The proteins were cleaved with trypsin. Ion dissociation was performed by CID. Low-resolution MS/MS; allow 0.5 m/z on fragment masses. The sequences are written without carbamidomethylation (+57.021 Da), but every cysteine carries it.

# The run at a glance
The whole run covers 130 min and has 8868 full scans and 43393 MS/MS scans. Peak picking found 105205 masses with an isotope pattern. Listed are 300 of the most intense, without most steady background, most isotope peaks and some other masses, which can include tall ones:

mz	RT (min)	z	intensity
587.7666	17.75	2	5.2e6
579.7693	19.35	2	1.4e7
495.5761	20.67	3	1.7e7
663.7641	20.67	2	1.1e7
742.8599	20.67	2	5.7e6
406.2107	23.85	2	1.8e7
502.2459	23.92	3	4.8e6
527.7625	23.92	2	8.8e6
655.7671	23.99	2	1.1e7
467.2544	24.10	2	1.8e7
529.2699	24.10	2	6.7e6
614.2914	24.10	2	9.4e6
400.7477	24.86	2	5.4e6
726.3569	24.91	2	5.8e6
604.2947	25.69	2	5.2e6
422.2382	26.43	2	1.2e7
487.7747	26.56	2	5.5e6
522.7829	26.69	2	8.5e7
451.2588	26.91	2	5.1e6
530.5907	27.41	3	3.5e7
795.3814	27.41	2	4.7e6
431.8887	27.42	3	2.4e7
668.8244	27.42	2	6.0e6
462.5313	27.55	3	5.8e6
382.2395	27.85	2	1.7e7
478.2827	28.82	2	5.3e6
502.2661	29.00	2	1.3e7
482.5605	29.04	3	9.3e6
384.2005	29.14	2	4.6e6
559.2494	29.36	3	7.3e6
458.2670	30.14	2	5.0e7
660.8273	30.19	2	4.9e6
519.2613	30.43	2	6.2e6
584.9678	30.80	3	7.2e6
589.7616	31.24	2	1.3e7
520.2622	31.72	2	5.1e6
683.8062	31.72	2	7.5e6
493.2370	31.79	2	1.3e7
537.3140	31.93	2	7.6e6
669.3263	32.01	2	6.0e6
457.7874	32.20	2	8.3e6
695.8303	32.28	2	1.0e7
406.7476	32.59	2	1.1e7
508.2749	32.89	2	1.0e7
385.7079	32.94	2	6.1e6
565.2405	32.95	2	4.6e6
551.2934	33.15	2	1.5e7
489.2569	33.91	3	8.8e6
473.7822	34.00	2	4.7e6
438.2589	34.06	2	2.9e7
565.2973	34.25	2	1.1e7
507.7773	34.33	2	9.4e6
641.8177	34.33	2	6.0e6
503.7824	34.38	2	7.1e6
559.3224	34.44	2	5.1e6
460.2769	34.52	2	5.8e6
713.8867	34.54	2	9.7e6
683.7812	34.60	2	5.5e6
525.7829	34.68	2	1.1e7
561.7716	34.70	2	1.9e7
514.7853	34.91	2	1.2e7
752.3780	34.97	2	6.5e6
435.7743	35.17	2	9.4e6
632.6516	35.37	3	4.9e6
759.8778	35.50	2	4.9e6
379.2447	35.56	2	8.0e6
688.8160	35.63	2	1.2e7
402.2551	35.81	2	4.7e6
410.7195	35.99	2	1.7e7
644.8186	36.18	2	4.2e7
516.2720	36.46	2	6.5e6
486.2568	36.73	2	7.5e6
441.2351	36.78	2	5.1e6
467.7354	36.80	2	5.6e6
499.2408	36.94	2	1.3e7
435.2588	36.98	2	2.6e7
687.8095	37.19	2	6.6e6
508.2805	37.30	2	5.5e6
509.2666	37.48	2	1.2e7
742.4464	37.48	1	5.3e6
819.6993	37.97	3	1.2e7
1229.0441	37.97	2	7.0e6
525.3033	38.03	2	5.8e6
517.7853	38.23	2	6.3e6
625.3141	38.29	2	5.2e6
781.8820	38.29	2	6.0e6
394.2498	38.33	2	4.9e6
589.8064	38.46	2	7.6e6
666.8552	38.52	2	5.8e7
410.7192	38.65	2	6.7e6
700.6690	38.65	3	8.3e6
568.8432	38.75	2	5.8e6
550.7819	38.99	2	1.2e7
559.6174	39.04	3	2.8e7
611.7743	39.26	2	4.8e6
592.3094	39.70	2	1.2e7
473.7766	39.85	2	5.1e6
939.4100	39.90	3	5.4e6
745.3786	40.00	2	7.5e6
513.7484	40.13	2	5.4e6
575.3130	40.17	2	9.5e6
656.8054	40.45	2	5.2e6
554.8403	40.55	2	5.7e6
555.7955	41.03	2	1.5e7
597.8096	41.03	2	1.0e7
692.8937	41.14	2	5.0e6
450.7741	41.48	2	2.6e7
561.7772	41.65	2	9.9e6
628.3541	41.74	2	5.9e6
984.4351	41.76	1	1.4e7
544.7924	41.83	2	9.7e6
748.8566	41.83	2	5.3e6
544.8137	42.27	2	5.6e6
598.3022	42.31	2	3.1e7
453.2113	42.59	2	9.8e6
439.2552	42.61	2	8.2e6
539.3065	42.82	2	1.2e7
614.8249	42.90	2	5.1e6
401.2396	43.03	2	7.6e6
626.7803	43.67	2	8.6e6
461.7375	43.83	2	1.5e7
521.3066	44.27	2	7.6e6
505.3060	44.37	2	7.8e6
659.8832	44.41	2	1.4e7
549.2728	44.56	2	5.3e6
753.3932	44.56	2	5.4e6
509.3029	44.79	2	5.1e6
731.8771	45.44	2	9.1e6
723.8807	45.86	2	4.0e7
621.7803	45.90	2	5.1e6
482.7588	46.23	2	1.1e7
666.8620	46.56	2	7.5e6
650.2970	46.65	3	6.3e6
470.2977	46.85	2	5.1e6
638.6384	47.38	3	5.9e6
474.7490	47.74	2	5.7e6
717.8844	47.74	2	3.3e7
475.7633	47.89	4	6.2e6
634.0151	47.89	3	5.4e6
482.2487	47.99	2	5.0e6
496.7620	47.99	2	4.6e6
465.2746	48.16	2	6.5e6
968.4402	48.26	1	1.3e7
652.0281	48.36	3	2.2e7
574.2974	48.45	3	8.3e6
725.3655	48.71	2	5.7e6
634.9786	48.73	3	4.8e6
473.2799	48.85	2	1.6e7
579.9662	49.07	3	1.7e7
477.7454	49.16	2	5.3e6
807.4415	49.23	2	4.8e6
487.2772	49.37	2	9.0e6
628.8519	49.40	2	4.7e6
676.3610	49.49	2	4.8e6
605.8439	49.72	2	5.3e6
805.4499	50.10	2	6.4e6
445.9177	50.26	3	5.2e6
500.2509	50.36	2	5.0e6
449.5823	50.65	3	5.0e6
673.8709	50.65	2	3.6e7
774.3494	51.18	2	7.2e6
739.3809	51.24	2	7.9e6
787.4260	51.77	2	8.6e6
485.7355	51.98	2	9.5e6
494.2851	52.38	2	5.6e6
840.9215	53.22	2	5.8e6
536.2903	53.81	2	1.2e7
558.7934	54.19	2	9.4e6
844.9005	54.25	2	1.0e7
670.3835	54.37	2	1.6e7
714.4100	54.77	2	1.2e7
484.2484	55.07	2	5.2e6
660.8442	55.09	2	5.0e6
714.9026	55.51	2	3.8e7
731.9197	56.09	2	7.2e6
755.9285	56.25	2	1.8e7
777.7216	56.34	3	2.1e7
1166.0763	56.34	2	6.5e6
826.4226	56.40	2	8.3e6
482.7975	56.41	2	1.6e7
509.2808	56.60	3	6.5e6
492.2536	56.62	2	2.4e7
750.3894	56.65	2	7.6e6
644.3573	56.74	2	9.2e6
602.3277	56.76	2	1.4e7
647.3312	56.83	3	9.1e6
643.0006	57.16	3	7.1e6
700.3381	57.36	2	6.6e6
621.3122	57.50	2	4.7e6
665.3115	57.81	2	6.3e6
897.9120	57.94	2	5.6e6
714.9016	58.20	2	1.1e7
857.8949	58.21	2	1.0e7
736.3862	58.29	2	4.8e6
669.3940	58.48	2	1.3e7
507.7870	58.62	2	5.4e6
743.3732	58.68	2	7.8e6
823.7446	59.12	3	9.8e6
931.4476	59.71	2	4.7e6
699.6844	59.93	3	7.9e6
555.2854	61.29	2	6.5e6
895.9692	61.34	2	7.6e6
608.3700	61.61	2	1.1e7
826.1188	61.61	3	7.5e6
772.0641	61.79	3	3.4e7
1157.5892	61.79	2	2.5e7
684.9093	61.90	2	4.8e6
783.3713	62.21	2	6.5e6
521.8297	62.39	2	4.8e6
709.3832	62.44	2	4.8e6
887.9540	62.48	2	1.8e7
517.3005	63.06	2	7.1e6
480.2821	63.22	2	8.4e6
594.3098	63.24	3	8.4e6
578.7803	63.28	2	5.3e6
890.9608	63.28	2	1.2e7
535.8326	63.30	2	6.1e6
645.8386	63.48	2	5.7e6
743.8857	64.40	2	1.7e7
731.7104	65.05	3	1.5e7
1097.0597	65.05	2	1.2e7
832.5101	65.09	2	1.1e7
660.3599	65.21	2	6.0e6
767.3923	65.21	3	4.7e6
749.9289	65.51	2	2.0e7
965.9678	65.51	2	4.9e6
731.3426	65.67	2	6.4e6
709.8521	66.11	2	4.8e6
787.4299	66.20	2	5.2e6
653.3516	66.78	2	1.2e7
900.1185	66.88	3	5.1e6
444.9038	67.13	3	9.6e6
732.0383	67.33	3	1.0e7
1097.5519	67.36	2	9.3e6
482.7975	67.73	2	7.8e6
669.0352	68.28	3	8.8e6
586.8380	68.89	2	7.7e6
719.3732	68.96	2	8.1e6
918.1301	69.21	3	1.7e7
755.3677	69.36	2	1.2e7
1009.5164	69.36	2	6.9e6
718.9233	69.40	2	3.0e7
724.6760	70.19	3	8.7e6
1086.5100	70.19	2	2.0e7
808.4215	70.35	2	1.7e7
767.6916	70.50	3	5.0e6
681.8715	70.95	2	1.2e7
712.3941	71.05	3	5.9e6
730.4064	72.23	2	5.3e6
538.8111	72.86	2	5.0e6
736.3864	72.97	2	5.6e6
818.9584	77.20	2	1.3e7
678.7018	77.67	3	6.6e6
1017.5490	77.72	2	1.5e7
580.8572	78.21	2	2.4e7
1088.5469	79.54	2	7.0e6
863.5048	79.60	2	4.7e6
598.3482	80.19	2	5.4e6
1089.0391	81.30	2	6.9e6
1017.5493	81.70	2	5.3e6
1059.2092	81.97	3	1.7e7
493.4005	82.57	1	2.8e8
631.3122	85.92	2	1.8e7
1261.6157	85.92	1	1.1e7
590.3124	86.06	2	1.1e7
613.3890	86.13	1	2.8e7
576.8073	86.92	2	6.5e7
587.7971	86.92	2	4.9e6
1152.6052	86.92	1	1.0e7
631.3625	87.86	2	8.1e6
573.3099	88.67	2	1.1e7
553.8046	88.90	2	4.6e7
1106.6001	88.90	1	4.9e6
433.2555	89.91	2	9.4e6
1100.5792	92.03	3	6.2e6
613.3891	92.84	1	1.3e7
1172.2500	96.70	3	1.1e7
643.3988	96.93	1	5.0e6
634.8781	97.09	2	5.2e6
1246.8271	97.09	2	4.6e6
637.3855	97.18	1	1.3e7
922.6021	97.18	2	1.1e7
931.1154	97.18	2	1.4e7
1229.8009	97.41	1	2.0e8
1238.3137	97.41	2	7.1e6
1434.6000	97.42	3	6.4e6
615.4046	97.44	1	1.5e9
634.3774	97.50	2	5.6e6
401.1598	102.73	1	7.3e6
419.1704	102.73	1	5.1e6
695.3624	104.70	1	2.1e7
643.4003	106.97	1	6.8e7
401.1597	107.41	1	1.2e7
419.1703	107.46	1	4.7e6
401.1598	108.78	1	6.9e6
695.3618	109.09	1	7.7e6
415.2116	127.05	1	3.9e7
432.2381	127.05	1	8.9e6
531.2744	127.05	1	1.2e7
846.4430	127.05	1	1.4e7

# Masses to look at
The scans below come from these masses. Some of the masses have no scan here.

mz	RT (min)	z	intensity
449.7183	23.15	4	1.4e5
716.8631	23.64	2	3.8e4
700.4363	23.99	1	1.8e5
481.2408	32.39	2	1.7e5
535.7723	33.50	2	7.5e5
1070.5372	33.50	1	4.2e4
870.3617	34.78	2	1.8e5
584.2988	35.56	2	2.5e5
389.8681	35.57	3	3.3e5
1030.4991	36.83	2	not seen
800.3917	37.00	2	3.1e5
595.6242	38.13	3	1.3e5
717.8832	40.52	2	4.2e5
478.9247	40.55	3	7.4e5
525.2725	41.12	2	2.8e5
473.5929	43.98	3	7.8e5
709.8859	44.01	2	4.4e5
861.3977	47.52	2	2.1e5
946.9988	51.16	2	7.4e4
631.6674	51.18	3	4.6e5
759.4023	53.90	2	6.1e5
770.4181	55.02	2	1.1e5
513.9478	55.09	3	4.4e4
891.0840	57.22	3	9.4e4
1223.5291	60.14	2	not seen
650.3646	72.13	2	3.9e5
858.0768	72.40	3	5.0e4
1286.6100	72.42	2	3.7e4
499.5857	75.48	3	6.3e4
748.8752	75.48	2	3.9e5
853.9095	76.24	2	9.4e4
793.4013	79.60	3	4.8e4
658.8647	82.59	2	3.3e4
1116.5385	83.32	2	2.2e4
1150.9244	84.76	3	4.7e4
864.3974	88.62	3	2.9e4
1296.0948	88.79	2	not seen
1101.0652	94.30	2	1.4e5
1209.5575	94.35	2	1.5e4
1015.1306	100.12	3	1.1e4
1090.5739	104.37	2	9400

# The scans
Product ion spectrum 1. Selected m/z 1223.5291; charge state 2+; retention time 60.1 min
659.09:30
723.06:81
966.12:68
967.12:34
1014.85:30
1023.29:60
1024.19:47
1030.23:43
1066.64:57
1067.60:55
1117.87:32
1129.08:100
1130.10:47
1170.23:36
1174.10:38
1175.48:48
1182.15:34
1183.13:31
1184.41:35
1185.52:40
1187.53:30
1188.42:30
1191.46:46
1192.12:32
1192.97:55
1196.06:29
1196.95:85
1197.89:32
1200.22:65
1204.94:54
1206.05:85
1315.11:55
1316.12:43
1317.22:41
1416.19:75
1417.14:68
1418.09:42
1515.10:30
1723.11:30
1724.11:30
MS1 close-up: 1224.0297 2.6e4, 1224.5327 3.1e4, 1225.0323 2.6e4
Top hit: VVDSPCCLVTGEYGWSANM(ox)ER
P(correct): 90%
Identified fragments: y6 at 723.06 | y8 at 966.12 | y8 isotope at 967.12 | y17(2+) at 1023.29 | b9 at 1030.23 | y18(2+) at 1066.64 | y9 at 1129.08 | y9 isotope at 1130.10 | b11-H2O at 1170.23 | y11 at 1315.11 | y11 isotope at 1316.12 | y12 at 1416.19 | y12 isotope at 1417.14

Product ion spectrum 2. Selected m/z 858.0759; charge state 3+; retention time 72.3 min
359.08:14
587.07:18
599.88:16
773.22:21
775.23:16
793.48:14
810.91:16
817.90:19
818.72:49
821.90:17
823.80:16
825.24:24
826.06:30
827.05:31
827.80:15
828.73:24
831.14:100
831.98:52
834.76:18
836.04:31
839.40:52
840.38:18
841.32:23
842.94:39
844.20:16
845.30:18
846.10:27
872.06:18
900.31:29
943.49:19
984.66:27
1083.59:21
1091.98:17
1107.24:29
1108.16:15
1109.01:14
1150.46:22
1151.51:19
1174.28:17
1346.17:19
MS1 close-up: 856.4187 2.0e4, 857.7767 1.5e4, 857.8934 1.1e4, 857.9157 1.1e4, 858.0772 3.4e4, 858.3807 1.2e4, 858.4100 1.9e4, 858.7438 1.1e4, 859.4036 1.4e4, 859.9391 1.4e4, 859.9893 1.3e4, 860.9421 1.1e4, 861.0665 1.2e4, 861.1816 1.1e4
Top hit: LFEPIYDETDAADGYVSVEVSPR
P(correct): 85%
Identified fragments: y3 at 359.08 | y5 at 587.07 | y7 at 773.22 | y8 at 872.06 | b16(2+) at 900.31 | y20(2+) at 1091.98 | b20(2+) at 1107.24

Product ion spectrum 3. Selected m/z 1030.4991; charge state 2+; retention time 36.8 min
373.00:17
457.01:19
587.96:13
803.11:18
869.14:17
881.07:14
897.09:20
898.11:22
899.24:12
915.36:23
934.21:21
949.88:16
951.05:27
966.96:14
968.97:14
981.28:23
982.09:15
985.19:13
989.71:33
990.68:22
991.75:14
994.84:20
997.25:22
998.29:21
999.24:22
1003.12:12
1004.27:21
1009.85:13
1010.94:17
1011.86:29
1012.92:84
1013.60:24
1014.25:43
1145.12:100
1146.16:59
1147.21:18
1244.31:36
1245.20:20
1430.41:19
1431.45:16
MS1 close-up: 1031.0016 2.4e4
Top hit: SQNNSVSVVPTAEGNSVADGK
P(correct): 35%
Identified fragments: y4-NH3 at 373.00 | b9-H2O at 897.09 | b9-NH3 at 898.11 | b9-NH3 isotope at 899.24 | b9 at 915.36 | y12 at 1145.12 | y12 isotope at 1146.16 | y13 at 1244.31 | y13 isotope at 1245.20 | y15 at 1430.41 | y15 isotope at 1431.45

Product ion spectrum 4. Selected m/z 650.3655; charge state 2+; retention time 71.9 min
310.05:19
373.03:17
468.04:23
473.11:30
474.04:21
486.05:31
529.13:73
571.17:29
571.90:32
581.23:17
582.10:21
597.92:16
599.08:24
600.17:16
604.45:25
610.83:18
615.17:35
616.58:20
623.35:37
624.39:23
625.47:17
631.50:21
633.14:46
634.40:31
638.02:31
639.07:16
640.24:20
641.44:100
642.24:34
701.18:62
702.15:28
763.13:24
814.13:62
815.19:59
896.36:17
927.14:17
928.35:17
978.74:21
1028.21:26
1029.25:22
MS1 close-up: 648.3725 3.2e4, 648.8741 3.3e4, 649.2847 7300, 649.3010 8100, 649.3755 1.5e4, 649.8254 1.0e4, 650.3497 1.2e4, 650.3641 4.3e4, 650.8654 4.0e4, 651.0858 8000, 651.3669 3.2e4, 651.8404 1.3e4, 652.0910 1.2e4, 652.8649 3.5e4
Top hit: SALTLLDIYYK
P(correct): 99%
Identified fragments: y2 at 310.05 | b4 at 373.03 | b5-H2O at 468.04 | y3 at 473.11 | b5 at 486.05 | y9(2+) or a6 at 571.17 | b6-H2O at 581.23 | b6 at 599.08 | prec-H2O(2+) at 641.44 | y5 at 701.18 | y5 isotope at 702.15 | y6 at 814.13 | y7 at 927.14 | y8 at 1028.21

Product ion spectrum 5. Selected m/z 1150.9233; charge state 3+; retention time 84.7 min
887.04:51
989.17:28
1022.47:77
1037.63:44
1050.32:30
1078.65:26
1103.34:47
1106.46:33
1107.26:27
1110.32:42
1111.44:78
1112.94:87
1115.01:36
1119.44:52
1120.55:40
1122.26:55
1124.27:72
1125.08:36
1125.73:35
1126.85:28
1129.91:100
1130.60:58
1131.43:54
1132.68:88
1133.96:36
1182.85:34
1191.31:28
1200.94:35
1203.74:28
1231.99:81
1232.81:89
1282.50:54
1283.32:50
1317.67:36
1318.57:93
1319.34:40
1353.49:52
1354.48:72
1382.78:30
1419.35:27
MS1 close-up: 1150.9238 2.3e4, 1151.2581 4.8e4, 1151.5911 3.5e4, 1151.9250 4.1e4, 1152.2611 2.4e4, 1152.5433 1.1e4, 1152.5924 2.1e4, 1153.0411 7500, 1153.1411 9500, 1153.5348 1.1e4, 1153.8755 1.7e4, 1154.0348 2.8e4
Top hit: DPEQM(ox)QAATGTM(ox)DGIIDTVSAVHPLVPLTGLLK
P(correct): 60%
Identified fragments: y20(2+) at 1022.47 | b22(2+) at 1132.68 | b23(2+) at 1200.94 | y23(2+) at 1203.74 | y26(2+) at 1318.57

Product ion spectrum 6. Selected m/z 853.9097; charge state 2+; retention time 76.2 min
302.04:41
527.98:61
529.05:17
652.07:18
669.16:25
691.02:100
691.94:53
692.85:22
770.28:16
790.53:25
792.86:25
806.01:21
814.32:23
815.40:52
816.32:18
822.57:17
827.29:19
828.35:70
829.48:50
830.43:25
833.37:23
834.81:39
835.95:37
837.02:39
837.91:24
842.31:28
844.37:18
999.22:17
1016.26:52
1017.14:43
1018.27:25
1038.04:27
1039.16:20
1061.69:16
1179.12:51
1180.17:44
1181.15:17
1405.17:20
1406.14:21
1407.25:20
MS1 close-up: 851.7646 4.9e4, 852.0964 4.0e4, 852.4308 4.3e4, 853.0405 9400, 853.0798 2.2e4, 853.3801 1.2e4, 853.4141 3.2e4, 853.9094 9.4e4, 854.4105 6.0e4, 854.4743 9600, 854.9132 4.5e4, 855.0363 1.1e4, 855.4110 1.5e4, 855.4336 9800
Top hit: LNNIEVSM(ox)VYPEPW
P(correct): 50%
Identified fragments: y2 at 302.04 | y4 at 527.98 | y4 isotope at 529.05 | y5 at 691.02 | y5 isotope at 691.94 | b7 at 770.28 | b9-NH3 at 999.22 | b9 at 1016.26 | b10 at 1179.12 | b10 isotope at 1180.17

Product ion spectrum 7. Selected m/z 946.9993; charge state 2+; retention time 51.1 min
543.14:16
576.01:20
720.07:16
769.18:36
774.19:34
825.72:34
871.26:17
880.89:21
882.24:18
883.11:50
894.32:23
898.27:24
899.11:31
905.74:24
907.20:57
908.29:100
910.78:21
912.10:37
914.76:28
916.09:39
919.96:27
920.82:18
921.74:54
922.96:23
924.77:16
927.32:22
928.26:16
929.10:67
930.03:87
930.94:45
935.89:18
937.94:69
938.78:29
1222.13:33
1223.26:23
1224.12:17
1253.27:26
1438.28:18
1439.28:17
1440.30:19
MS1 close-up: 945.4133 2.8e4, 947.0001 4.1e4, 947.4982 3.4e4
Top hit: ELIVGKDDELLQTEYK
P(correct): 90%
Identified fragments: y12(2+) at 720.07 | y7 at 894.32 | prec-H2O(2+) at 937.94

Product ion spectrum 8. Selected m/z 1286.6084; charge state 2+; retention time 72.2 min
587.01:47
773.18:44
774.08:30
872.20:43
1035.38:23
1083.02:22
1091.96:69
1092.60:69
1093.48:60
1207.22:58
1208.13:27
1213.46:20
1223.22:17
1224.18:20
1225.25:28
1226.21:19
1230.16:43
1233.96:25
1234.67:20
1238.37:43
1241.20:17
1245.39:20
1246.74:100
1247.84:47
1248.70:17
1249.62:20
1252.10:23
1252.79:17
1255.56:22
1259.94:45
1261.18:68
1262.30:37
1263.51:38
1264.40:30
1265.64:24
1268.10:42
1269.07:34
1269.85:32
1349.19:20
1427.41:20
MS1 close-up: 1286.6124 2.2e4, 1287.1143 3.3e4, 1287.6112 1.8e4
The same neutral mass as scan 2, in a different charge state and at about the same time. Shared peaks include scan 2's y5, y7, y8 and y20(2+).
Top hit: LFEPIYDETDAADGYVSVEVSPR
P(correct): 90%
Identified fragments: y5 at 587.01 | y7 at 773.18 | y8 at 872.20 | y9 at 1035.38 | y20-H2O(2+) at 1083.02 | y20(2+) at 1091.96 | y10 at 1092.60 | y10 isotope at 1093.48 | y11 at 1207.22 | y11 isotope at 1208.13 | b10 at 1223.22 | y22(2+) at 1230.16

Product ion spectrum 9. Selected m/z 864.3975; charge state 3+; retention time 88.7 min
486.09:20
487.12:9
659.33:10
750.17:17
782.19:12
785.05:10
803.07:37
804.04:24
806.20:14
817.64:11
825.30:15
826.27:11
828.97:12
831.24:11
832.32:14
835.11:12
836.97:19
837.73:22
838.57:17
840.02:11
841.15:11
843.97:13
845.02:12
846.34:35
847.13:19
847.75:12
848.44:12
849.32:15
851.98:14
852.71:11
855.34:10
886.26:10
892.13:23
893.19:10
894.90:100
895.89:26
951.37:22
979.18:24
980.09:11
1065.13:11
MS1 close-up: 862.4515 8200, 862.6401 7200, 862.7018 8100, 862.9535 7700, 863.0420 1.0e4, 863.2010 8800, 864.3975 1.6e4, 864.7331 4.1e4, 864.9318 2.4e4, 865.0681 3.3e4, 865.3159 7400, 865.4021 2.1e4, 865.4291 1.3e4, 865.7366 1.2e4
Top hit: YYDTFLPFLLEACNDENPDVR
P(correct): 90%
Identified fragments: y4 at 486.09 | b6-H2O at 785.05 | b6 at 803.07 | b6 isotope at 804.04 | y7 at 843.97 | y14(2+) at 846.34 | y15(2+) at 894.90 | y16(2+) at 951.37

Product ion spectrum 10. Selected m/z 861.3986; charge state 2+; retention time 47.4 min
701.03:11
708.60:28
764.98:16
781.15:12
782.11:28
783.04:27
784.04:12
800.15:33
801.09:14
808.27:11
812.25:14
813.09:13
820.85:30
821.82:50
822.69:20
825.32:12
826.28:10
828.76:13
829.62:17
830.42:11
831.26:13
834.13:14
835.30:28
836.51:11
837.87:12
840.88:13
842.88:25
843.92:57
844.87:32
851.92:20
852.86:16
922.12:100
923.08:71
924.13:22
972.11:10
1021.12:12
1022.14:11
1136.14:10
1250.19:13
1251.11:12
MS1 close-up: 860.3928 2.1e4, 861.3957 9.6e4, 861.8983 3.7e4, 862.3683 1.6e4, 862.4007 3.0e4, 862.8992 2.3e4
Top hit: LDATANDVPDDSFDVK
P(correct): 90%
Identified fragments: b8 at 800.15 | b8 isotope at 801.09 | y7 at 825.32 | y8 at 922.12 | y8 isotope at 923.08

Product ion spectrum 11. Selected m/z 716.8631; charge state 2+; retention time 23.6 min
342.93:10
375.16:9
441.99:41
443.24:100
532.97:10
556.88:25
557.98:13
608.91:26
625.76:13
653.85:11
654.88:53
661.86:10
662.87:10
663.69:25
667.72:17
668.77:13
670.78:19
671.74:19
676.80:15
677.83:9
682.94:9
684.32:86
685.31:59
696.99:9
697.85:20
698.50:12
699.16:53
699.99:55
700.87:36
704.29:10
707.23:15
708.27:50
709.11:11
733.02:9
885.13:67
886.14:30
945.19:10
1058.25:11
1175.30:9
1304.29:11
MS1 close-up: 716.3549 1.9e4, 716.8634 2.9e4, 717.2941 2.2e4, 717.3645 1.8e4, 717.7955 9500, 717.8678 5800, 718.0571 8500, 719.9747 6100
Top hit: KEETSSAPIDVEK
P(correct): 99%
Identified fragments: y3 at 375.16 | b5-H2O at 556.88 | b6 at 661.86 | y6 at 699.99 | b7 at 733.02 | y9 at 945.19 | b10 at 1058.25 | y11 at 1175.30 | y12 at 1304.29

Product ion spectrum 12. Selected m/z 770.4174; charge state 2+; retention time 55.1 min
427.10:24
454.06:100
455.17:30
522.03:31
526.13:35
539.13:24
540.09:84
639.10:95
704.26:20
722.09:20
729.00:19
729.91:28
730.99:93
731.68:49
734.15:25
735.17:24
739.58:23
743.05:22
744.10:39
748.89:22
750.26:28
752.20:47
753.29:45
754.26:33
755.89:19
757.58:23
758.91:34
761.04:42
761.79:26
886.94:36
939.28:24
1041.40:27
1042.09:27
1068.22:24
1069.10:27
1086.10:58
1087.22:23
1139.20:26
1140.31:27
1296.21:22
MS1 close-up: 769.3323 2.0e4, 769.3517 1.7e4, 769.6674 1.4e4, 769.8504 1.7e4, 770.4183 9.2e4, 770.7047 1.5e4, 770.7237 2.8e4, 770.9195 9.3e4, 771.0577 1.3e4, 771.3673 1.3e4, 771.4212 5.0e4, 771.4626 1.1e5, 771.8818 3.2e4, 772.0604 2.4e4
Top hit: ETAVSLEEQVPLPK
P(correct): 90%
Identified fragments: y4 at 454.06 | y4 isotope at 455.17 | b7 at 729.91 | prec-H2O(2+) at 761.04 | y8 at 939.28 | b10-H2O at 1068.22 | b10-NH3 at 1069.10 | b10 at 1086.10 | b10 isotope at 1087.22 | y10 at 1139.20 | b12 at 1296.21

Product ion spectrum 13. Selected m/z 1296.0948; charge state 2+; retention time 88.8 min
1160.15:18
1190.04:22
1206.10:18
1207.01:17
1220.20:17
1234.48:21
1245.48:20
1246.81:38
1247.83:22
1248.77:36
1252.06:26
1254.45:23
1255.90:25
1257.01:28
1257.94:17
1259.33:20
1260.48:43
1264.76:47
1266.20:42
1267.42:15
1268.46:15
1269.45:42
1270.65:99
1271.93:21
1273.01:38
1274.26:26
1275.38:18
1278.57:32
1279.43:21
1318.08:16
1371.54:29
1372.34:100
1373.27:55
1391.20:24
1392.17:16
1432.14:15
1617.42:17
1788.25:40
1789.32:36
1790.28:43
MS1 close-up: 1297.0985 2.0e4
Top hit: YYDTFLPFLLEACNDENPDVR
P(correct): 60%
Identified fragments: no ion series assigned

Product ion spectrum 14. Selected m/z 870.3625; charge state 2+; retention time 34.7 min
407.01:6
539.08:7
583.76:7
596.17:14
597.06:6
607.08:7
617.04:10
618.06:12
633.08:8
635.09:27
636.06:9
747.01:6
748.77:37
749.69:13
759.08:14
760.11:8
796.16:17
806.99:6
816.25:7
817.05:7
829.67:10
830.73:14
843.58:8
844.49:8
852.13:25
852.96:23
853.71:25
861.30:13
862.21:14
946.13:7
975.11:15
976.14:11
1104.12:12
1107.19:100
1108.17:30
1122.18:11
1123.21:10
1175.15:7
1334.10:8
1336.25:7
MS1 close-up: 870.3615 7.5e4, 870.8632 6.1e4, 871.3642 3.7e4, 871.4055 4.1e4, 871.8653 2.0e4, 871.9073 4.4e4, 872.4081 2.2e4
Top hit: NEYGTAESEYGSGYGR
P(correct): 99%
Identified fragments: b3 at 407.01 | y5 at 539.08 | y6 at 596.17 | y6 isotope at 597.06 | b6-H2O at 618.06 | b7-H2O at 747.01 | y14(2+) at 748.77 | y7 at 759.08 | y7 isotope at 760.11 | b8 at 852.13 | prec-H2O(2+) at 861.30 | y9 at 975.11 | y9 isotope at 976.14 | y10 at 1104.12 | y11 at 1175.15

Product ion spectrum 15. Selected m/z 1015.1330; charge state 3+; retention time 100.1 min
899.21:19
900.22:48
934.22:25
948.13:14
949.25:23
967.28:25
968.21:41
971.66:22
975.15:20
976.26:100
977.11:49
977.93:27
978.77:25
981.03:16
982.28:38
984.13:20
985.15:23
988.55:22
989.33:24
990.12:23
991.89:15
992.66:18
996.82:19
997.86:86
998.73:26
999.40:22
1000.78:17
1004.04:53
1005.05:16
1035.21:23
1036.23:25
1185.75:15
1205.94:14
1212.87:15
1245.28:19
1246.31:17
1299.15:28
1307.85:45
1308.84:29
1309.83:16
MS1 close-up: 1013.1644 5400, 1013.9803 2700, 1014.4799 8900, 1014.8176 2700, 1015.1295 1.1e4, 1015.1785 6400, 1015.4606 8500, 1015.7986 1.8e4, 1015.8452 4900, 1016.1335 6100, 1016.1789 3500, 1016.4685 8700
Top hit: not identified

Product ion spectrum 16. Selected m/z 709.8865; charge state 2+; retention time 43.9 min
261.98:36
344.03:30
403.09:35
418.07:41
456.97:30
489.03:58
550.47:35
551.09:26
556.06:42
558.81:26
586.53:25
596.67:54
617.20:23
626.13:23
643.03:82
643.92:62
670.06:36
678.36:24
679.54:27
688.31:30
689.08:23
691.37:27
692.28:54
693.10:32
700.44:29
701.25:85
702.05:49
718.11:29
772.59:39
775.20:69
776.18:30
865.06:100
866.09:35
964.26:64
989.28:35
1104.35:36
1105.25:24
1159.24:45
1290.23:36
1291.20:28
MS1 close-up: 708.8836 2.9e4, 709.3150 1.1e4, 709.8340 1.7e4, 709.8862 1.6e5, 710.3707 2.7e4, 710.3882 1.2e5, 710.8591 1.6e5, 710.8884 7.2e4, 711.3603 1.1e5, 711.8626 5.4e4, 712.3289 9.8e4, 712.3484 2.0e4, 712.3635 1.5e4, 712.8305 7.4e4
Top hit: KWDTISTAIANAK
P(correct): 99%
Identified fragments: y4 at 403.09 | b5-H2O at 626.13 | y7 at 688.31 | prec-H2O(2+) at 700.44 | y8 at 775.20 | y8 isotope at 776.18 | y10 at 989.28 | y11 at 1104.35 | y11 isotope at 1105.25 | y12 at 1290.23 | y12 isotope at 1291.20

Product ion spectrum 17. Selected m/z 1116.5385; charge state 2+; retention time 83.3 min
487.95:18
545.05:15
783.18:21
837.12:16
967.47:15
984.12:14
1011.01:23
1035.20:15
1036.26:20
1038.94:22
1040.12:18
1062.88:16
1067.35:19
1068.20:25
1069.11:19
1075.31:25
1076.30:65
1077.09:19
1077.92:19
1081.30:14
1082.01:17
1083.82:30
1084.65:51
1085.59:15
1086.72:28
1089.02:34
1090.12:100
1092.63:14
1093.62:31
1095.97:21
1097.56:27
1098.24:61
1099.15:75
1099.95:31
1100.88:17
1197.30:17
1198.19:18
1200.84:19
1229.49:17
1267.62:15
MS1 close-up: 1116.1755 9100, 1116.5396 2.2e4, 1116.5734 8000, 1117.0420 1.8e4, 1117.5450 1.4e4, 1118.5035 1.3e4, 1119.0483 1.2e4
Top hit: IVTCGEDFLVNFYEGPPFK
P(correct): 90%
Identified fragments: y8-NH3 at 967.47 | y9 at 1098.24

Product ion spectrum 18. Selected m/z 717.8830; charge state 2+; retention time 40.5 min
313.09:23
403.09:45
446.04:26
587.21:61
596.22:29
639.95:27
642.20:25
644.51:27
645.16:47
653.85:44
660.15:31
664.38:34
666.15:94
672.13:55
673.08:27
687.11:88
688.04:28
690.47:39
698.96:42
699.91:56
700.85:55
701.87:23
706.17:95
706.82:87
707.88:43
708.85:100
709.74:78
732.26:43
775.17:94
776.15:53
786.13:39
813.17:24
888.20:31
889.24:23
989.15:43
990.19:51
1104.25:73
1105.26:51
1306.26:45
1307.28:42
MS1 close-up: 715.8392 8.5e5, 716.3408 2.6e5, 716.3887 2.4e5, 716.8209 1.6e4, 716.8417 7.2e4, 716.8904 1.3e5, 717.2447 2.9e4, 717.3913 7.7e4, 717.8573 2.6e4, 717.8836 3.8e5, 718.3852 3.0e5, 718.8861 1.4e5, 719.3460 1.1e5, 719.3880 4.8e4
Against scan 16, the neutral mass is about 15.99 Da heavier. The peaks in common include scan 16's y4, y8, y10 and y11. Shifted by that mass: scan 16's y12 to 1306.26.
Top hit: KW(ox)DTISTAIANAK
P(correct): 90%
Identified fragments: b2-H2O at 313.09 | y4 at 403.09 | b3 at 446.04 | y6 at 587.21 | b5-H2O at 642.20 | b12(2+) or y12-H2O(2+) at 644.51 | y12(2+) at 653.85 | b5 at 660.15 | prec-H2O(2+) at 708.85 | y8 at 775.17 | y8 isotope at 776.15 | y9 at 888.20 | y9 isotope at 889.24 | y10 at 989.15 | y11 at 1104.25 | y11 isotope at 1105.26 | y12 at 1306.26 | y12 isotope at 1307.28

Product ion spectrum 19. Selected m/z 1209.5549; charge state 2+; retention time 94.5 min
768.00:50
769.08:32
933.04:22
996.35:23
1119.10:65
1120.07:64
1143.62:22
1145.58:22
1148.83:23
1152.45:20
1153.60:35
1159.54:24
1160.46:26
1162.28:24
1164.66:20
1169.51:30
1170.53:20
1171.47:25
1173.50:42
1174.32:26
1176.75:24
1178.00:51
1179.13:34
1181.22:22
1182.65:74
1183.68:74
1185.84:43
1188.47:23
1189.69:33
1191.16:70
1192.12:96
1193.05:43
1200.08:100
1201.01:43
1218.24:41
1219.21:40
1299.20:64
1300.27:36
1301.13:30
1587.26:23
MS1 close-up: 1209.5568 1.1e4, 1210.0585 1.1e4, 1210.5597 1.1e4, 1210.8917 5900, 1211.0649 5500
Top hit: none found

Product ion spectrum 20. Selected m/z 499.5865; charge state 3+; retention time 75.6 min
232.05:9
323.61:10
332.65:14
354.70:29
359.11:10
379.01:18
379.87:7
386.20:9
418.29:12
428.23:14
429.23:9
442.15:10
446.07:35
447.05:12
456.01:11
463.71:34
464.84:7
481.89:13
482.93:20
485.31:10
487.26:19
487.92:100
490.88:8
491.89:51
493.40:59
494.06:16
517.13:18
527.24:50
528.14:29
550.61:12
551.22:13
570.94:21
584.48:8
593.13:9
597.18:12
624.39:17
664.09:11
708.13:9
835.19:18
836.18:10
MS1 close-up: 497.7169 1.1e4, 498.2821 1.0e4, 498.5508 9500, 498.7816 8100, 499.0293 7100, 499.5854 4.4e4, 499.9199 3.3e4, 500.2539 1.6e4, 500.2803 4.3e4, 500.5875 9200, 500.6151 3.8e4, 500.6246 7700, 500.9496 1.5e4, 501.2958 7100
Top hit: GGTLLEAFSELM(ox)GR
P(correct): 99%
Identified fragments: y2 at 232.05 | y3 at 379.01 | y7(2+) at 428.23 | b5 at 442.15 | y8(2+) at 463.71 | y4 at 491.89 | prec-H2O(3+) at 493.40 | b11-H2O(2+) at 550.61 | b6 at 570.94 | y10(2+) at 584.48 | y6 at 708.13

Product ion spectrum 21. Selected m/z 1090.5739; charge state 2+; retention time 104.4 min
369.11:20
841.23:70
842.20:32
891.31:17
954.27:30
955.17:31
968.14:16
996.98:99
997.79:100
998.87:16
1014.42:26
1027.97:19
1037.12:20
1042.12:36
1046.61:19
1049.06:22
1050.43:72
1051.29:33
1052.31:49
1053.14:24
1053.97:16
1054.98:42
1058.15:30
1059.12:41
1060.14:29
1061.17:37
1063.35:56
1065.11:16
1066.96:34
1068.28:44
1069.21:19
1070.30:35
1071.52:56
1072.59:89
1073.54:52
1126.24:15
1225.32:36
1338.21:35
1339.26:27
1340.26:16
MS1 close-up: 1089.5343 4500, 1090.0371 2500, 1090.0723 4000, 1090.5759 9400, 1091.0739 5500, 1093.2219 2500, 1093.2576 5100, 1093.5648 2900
Top hit: none found

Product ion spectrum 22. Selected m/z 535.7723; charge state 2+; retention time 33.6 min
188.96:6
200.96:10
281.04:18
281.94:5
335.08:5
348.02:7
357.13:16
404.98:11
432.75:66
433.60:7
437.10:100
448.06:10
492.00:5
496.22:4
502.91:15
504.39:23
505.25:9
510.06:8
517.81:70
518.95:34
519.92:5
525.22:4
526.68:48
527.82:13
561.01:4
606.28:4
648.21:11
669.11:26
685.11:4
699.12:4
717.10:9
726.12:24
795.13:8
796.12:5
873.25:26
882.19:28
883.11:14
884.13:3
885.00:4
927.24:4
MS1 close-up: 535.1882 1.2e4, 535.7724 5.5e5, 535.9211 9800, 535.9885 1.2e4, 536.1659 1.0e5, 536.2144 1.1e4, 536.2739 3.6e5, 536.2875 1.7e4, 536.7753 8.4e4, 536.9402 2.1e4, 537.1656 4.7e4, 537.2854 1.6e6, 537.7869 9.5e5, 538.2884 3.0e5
Top hit: TSSFSLTEAK
P(correct): 99%
Identified fragments: b2 at 188.96 | y2-NH3 at 200.96 | y5(2+) at 281.04 | b4-H2O at 404.98 | y8-H2O(2+) at 432.75 | y4 at 448.06 | b5-H2O at 492.00 | b5 at 510.06 | prec-H2O(2+) at 526.68 | y6 at 648.21 | y7 at 795.13 | y7 isotope at 796.12 | y8 at 882.19 | y8 isotope at 883.11

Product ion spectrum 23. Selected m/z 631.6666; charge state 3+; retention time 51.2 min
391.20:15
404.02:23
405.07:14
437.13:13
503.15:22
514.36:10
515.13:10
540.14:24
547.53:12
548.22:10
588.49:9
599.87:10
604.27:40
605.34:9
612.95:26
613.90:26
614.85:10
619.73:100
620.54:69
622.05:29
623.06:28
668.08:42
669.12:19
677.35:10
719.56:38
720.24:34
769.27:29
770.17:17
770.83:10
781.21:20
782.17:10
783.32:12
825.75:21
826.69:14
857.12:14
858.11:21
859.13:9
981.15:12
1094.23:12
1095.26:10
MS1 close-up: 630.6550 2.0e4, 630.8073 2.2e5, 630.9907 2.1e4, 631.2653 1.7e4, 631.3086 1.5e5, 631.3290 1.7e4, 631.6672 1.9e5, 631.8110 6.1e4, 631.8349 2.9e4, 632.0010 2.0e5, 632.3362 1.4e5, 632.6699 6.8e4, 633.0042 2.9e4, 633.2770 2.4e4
Top hit: ELIVGKDDELLQTEYK
P(correct): 90%
Identified fragments: y6(2+) at 391.20 | b4-H2O at 437.13 | y4 at 540.14 | b11-H2O(2+) at 604.27 | y5 at 668.08 | y5 isotope at 669.12 | b12(2+) at 677.35 | y12(2+) at 719.56 | y13(2+) at 769.27 | y6 at 781.21 | y6 isotope at 782.17 | b14-H2O(2+) at 783.32 | y14(2+) at 825.75

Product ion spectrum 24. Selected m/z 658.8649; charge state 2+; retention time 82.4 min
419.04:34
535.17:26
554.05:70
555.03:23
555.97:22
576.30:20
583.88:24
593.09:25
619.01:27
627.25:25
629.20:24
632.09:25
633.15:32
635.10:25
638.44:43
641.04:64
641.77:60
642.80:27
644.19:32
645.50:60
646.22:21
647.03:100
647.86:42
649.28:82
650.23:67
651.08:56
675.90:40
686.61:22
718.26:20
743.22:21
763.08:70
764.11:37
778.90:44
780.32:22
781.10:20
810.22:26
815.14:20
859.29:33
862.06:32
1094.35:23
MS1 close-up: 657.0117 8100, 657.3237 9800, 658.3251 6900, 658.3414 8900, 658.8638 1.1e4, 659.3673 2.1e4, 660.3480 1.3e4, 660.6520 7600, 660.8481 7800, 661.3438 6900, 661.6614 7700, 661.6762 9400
Top hit: LDILVNNAGIAGF
P(correct): 45%
Identified fragments: y6 at 535.17 | b5 at 554.05 | b5 isotope at 555.03 | y7-NH3 at 632.09 | y7 at 649.28 | y8 at 763.08 | y8 isotope at 764.11 | y9 at 862.06 | b11 at 1094.35

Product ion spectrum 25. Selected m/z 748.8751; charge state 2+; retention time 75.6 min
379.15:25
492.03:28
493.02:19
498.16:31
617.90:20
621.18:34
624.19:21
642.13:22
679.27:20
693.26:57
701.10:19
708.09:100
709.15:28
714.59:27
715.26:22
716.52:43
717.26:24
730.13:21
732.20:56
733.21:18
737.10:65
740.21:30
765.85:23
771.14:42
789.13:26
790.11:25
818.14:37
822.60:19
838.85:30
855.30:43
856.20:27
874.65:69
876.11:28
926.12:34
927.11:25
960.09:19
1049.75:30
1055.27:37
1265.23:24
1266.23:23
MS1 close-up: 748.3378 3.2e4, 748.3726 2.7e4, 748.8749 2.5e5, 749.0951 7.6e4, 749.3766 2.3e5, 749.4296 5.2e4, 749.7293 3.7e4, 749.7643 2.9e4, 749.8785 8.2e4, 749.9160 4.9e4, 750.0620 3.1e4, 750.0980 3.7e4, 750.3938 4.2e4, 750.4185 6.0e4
Same neutral mass as scan 20, at another charge and at about the same time. Recurring here: scan 20's y3, y4 and y6.
Top hit: GGTLLEAFSELM(ox)GR
P(correct): 99%
Identified fragments: y3 at 379.15 | y4 at 492.03 | y5 at 621.18 | b7-H2O at 624.19 | b7 at 642.13 | y6 at 708.09 | y6 isotope at 709.15 | b8-H2O at 771.14 | b8 at 789.13 | y7 at 855.30 | y7 isotope at 856.20 | b9 at 876.11 | y8 at 926.12 | y8 isotope at 927.11 | y9 at 1055.27 | b12 at 1265.23 | b12 isotope at 1266.23

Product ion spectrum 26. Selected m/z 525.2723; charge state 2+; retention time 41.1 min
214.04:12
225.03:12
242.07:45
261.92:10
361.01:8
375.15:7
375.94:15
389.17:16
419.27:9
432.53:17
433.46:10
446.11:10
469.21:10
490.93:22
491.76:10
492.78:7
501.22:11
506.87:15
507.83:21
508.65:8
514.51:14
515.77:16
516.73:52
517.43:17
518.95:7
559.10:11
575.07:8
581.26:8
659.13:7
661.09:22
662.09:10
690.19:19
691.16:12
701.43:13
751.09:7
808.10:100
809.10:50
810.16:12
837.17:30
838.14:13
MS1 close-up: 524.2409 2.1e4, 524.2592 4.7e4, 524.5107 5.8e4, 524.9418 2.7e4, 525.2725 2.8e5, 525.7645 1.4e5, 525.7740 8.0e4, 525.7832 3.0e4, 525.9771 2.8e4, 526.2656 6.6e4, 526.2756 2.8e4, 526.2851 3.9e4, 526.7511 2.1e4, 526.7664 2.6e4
Top hit: LQFGLDSNR
P(correct): 99%
Identified fragments: a2 at 214.04 | b2-NH3 at 225.03 | b2 at 242.07 | a3 at 361.01 | y3 at 375.94 | b3 at 389.17 | b4 at 446.11 | y4 at 490.93 | b5 at 559.10 | y6 at 661.09 | y6 isotope at 662.09 | y7 at 808.10 | y7 isotope at 809.10

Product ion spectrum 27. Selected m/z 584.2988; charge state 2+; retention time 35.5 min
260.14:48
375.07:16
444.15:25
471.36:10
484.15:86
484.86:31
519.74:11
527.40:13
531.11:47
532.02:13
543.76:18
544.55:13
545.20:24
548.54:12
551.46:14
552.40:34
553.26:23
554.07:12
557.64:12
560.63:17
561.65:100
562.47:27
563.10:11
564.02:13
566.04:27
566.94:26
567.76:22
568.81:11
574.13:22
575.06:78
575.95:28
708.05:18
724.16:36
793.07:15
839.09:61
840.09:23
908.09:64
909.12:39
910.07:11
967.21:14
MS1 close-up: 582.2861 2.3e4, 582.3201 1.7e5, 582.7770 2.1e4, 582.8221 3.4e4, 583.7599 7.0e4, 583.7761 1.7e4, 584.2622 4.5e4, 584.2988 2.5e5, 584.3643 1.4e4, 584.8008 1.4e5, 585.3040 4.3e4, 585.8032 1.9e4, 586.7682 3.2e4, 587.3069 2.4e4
Top hit: SLKDYADDIK
P(correct): 99%
Identified fragments: y2 at 260.14 | y3 at 375.07 | b4 at 444.15 | y8(2+) at 484.15 | prec-H2O(2+) at 575.06 | y6 at 724.16 | b7 at 793.07 | y7 at 839.09 | y7 isotope at 840.09 | b8 at 908.09 | b8 isotope at 909.12 | y8 at 967.21

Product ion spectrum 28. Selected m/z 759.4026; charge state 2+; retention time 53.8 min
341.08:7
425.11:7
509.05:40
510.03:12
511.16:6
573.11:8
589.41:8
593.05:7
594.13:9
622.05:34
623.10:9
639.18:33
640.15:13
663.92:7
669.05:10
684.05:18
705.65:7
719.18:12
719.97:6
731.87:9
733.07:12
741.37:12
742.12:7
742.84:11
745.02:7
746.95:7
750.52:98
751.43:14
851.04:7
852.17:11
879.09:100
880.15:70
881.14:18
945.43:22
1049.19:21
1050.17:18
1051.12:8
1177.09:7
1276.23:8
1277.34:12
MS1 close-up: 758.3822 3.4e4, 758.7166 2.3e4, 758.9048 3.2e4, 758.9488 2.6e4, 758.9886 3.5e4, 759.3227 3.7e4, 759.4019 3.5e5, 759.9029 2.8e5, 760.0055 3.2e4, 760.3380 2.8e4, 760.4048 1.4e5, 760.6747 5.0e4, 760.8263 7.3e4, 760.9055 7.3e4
Top hit: QIVQGLPIDEYSR
P(correct): 99%
Identified fragments: b3 at 341.08 | y3 at 425.11 | b5-NH3 at 509.05 | b5-NH3 isotope at 510.03 | y10(2+) at 589.41 | b6-NH3 at 622.05 | b6-NH3 isotope at 623.10 | b6 at 639.18 | b6 isotope at 640.15 | y5 at 669.05 | b7-NH3 at 719.18 | prec-H2O(2+) at 750.52 | y7 at 879.09 | y7 isotope at 880.15 | y9 at 1049.19 | y9 isotope at 1050.17 | y11 at 1276.23

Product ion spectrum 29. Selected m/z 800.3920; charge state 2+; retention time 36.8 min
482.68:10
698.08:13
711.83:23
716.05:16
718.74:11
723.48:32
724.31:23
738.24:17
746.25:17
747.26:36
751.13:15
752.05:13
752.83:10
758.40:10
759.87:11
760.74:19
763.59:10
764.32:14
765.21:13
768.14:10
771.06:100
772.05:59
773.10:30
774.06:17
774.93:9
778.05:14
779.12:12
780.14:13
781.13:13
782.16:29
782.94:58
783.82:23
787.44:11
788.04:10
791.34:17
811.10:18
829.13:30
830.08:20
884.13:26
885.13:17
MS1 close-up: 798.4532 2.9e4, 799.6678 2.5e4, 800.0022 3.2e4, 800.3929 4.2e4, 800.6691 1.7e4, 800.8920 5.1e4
Top hit: VASEDDVIPEETPAK
P(correct): 60%
Identified fragments: b7-H2O at 698.08 | b7 at 716.05 | y7 at 771.06 | y7 isotope at 772.05 | prec-H2O(2+) at 791.34 | b8-H2O at 811.10 | b8 at 829.13 | b8 isotope at 830.08 | y8 at 884.13 | y8 isotope at 885.13

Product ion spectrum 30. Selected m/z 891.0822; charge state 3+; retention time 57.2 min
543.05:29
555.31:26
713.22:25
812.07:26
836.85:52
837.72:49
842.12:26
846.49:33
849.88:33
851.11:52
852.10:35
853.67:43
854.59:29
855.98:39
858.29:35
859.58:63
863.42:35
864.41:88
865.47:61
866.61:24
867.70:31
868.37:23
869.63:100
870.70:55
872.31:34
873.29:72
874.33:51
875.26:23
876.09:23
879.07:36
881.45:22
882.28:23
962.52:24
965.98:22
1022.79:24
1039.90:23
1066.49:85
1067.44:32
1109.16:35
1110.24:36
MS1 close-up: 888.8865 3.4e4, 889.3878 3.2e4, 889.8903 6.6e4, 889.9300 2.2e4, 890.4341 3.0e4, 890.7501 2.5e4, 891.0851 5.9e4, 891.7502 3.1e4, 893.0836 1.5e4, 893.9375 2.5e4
Top hit: LPDNVSLEEGAM(ox)CEPLSVAVHACR isolated at M+1
P(correct): 65%
Other contenders: LPDNVSLEEGAM(ox)CEPLSVGIHACR isolated at M+1 [20%]
More than one peptide fits the precursor and some of the fragments.
Identified fragments, assuming the first: y4 at 543.05 | y10(2+) at 555.31 | y6 at 713.22 | b8 at 868.37 | y8-H2O at 881.45 | y18(2+) at 1022.79 | y19(2+) at 1066.49

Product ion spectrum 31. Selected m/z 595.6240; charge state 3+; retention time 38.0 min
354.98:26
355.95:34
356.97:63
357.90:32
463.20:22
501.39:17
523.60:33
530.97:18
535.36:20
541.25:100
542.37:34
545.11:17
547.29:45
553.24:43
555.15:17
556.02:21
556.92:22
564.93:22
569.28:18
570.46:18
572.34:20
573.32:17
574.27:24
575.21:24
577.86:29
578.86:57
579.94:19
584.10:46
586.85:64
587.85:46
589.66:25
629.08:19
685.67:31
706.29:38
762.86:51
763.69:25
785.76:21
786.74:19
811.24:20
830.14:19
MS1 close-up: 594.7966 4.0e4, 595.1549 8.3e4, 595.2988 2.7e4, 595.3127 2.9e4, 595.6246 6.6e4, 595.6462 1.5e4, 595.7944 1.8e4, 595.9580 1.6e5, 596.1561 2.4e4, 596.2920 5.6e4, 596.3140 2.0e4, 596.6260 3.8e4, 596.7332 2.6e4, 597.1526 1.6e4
Top hit: YPLSQAAEAHADLENR
P(correct): 80%
Identified fragments: y8(2+) at 463.20 | b5-NH3 at 572.34 | y13(2+) at 706.29 | y14(2+) at 762.86

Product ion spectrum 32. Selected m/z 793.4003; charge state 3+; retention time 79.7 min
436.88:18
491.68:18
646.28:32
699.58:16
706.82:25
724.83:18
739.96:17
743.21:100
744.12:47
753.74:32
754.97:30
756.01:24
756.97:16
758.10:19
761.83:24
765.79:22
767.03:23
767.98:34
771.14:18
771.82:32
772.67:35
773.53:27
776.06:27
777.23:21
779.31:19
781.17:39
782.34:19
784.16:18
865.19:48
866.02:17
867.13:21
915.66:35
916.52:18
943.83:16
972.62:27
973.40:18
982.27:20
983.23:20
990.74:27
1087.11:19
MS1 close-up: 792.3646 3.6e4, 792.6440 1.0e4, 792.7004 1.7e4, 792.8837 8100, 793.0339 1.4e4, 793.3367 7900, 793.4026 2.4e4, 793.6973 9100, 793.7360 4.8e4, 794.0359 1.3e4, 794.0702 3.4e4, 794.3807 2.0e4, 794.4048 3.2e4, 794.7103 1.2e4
Top hit: no peptide assigned

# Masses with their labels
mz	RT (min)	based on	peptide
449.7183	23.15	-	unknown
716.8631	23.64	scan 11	KEETSSAPIDVEK
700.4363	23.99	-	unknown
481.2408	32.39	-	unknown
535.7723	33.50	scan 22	TSSFSLTEAK
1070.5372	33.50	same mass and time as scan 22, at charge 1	TSSFSLTEAK
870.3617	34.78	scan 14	NEYGTAESEYGSGYGR
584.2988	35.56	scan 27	SLKDYADDIK
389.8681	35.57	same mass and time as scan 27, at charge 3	SLKDYADDIK
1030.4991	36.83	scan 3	SQNNSVSVVPTAEGNSVADGK (only a guess)
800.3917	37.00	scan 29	VASEDDVIPEETPAK (uncertain)
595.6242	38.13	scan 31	YPLSQAAEAHADLENR (uncertain)
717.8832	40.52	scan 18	KW(ox)DTISTAIANAK
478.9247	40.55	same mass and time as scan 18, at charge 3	KW(ox)DTISTAIANAK
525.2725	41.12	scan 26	LQFGLDSNR
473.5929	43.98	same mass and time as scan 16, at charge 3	KWDTISTAIANAK
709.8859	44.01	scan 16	KWDTISTAIANAK
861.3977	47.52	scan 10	LDATANDVPDDSFDVK
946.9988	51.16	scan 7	ELIVGKDDELLQTEYK
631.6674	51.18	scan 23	ELIVGKDDELLQTEYK
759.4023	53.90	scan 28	QIVQGLPIDEYSR
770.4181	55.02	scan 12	ETAVSLEEQVPLPK
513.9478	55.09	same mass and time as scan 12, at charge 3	ETAVSLEEQVPLPK
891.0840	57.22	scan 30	LPDNVSLEEGAM(ox)CEPLSVAVHACR isolated at M+1 (uncertain)
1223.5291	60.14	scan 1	VVDSPCCLVTGEYGWSANM(ox)ER
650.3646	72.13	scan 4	SALTLLDIYYK
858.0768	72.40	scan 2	LFEPIYDETDAADGYVSVEVSPR
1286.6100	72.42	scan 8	LFEPIYDETDAADGYVSVEVSPR
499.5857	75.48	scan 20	GGTLLEAFSELM(ox)GR
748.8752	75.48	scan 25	GGTLLEAFSELM(ox)GR
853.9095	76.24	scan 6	LNNIEVSM(ox)VYPEPW (only a guess)
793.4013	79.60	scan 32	unknown
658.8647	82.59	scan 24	LDILVNNAGIAGF (only a guess)
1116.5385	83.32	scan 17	IVTCGEDFLVNFYEGPPFK
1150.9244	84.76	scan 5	DPEQM(ox)QAATGTM(ox)DGIIDTVSAVHPLVPLTGLLK (uncertain)
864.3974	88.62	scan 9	YYDTFLPFLLEACNDENPDVR
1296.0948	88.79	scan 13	YYDTFLPFLLEACNDENPDVR (uncertain)
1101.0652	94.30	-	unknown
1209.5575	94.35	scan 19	unknown
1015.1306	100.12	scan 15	unknown
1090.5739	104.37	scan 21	unknown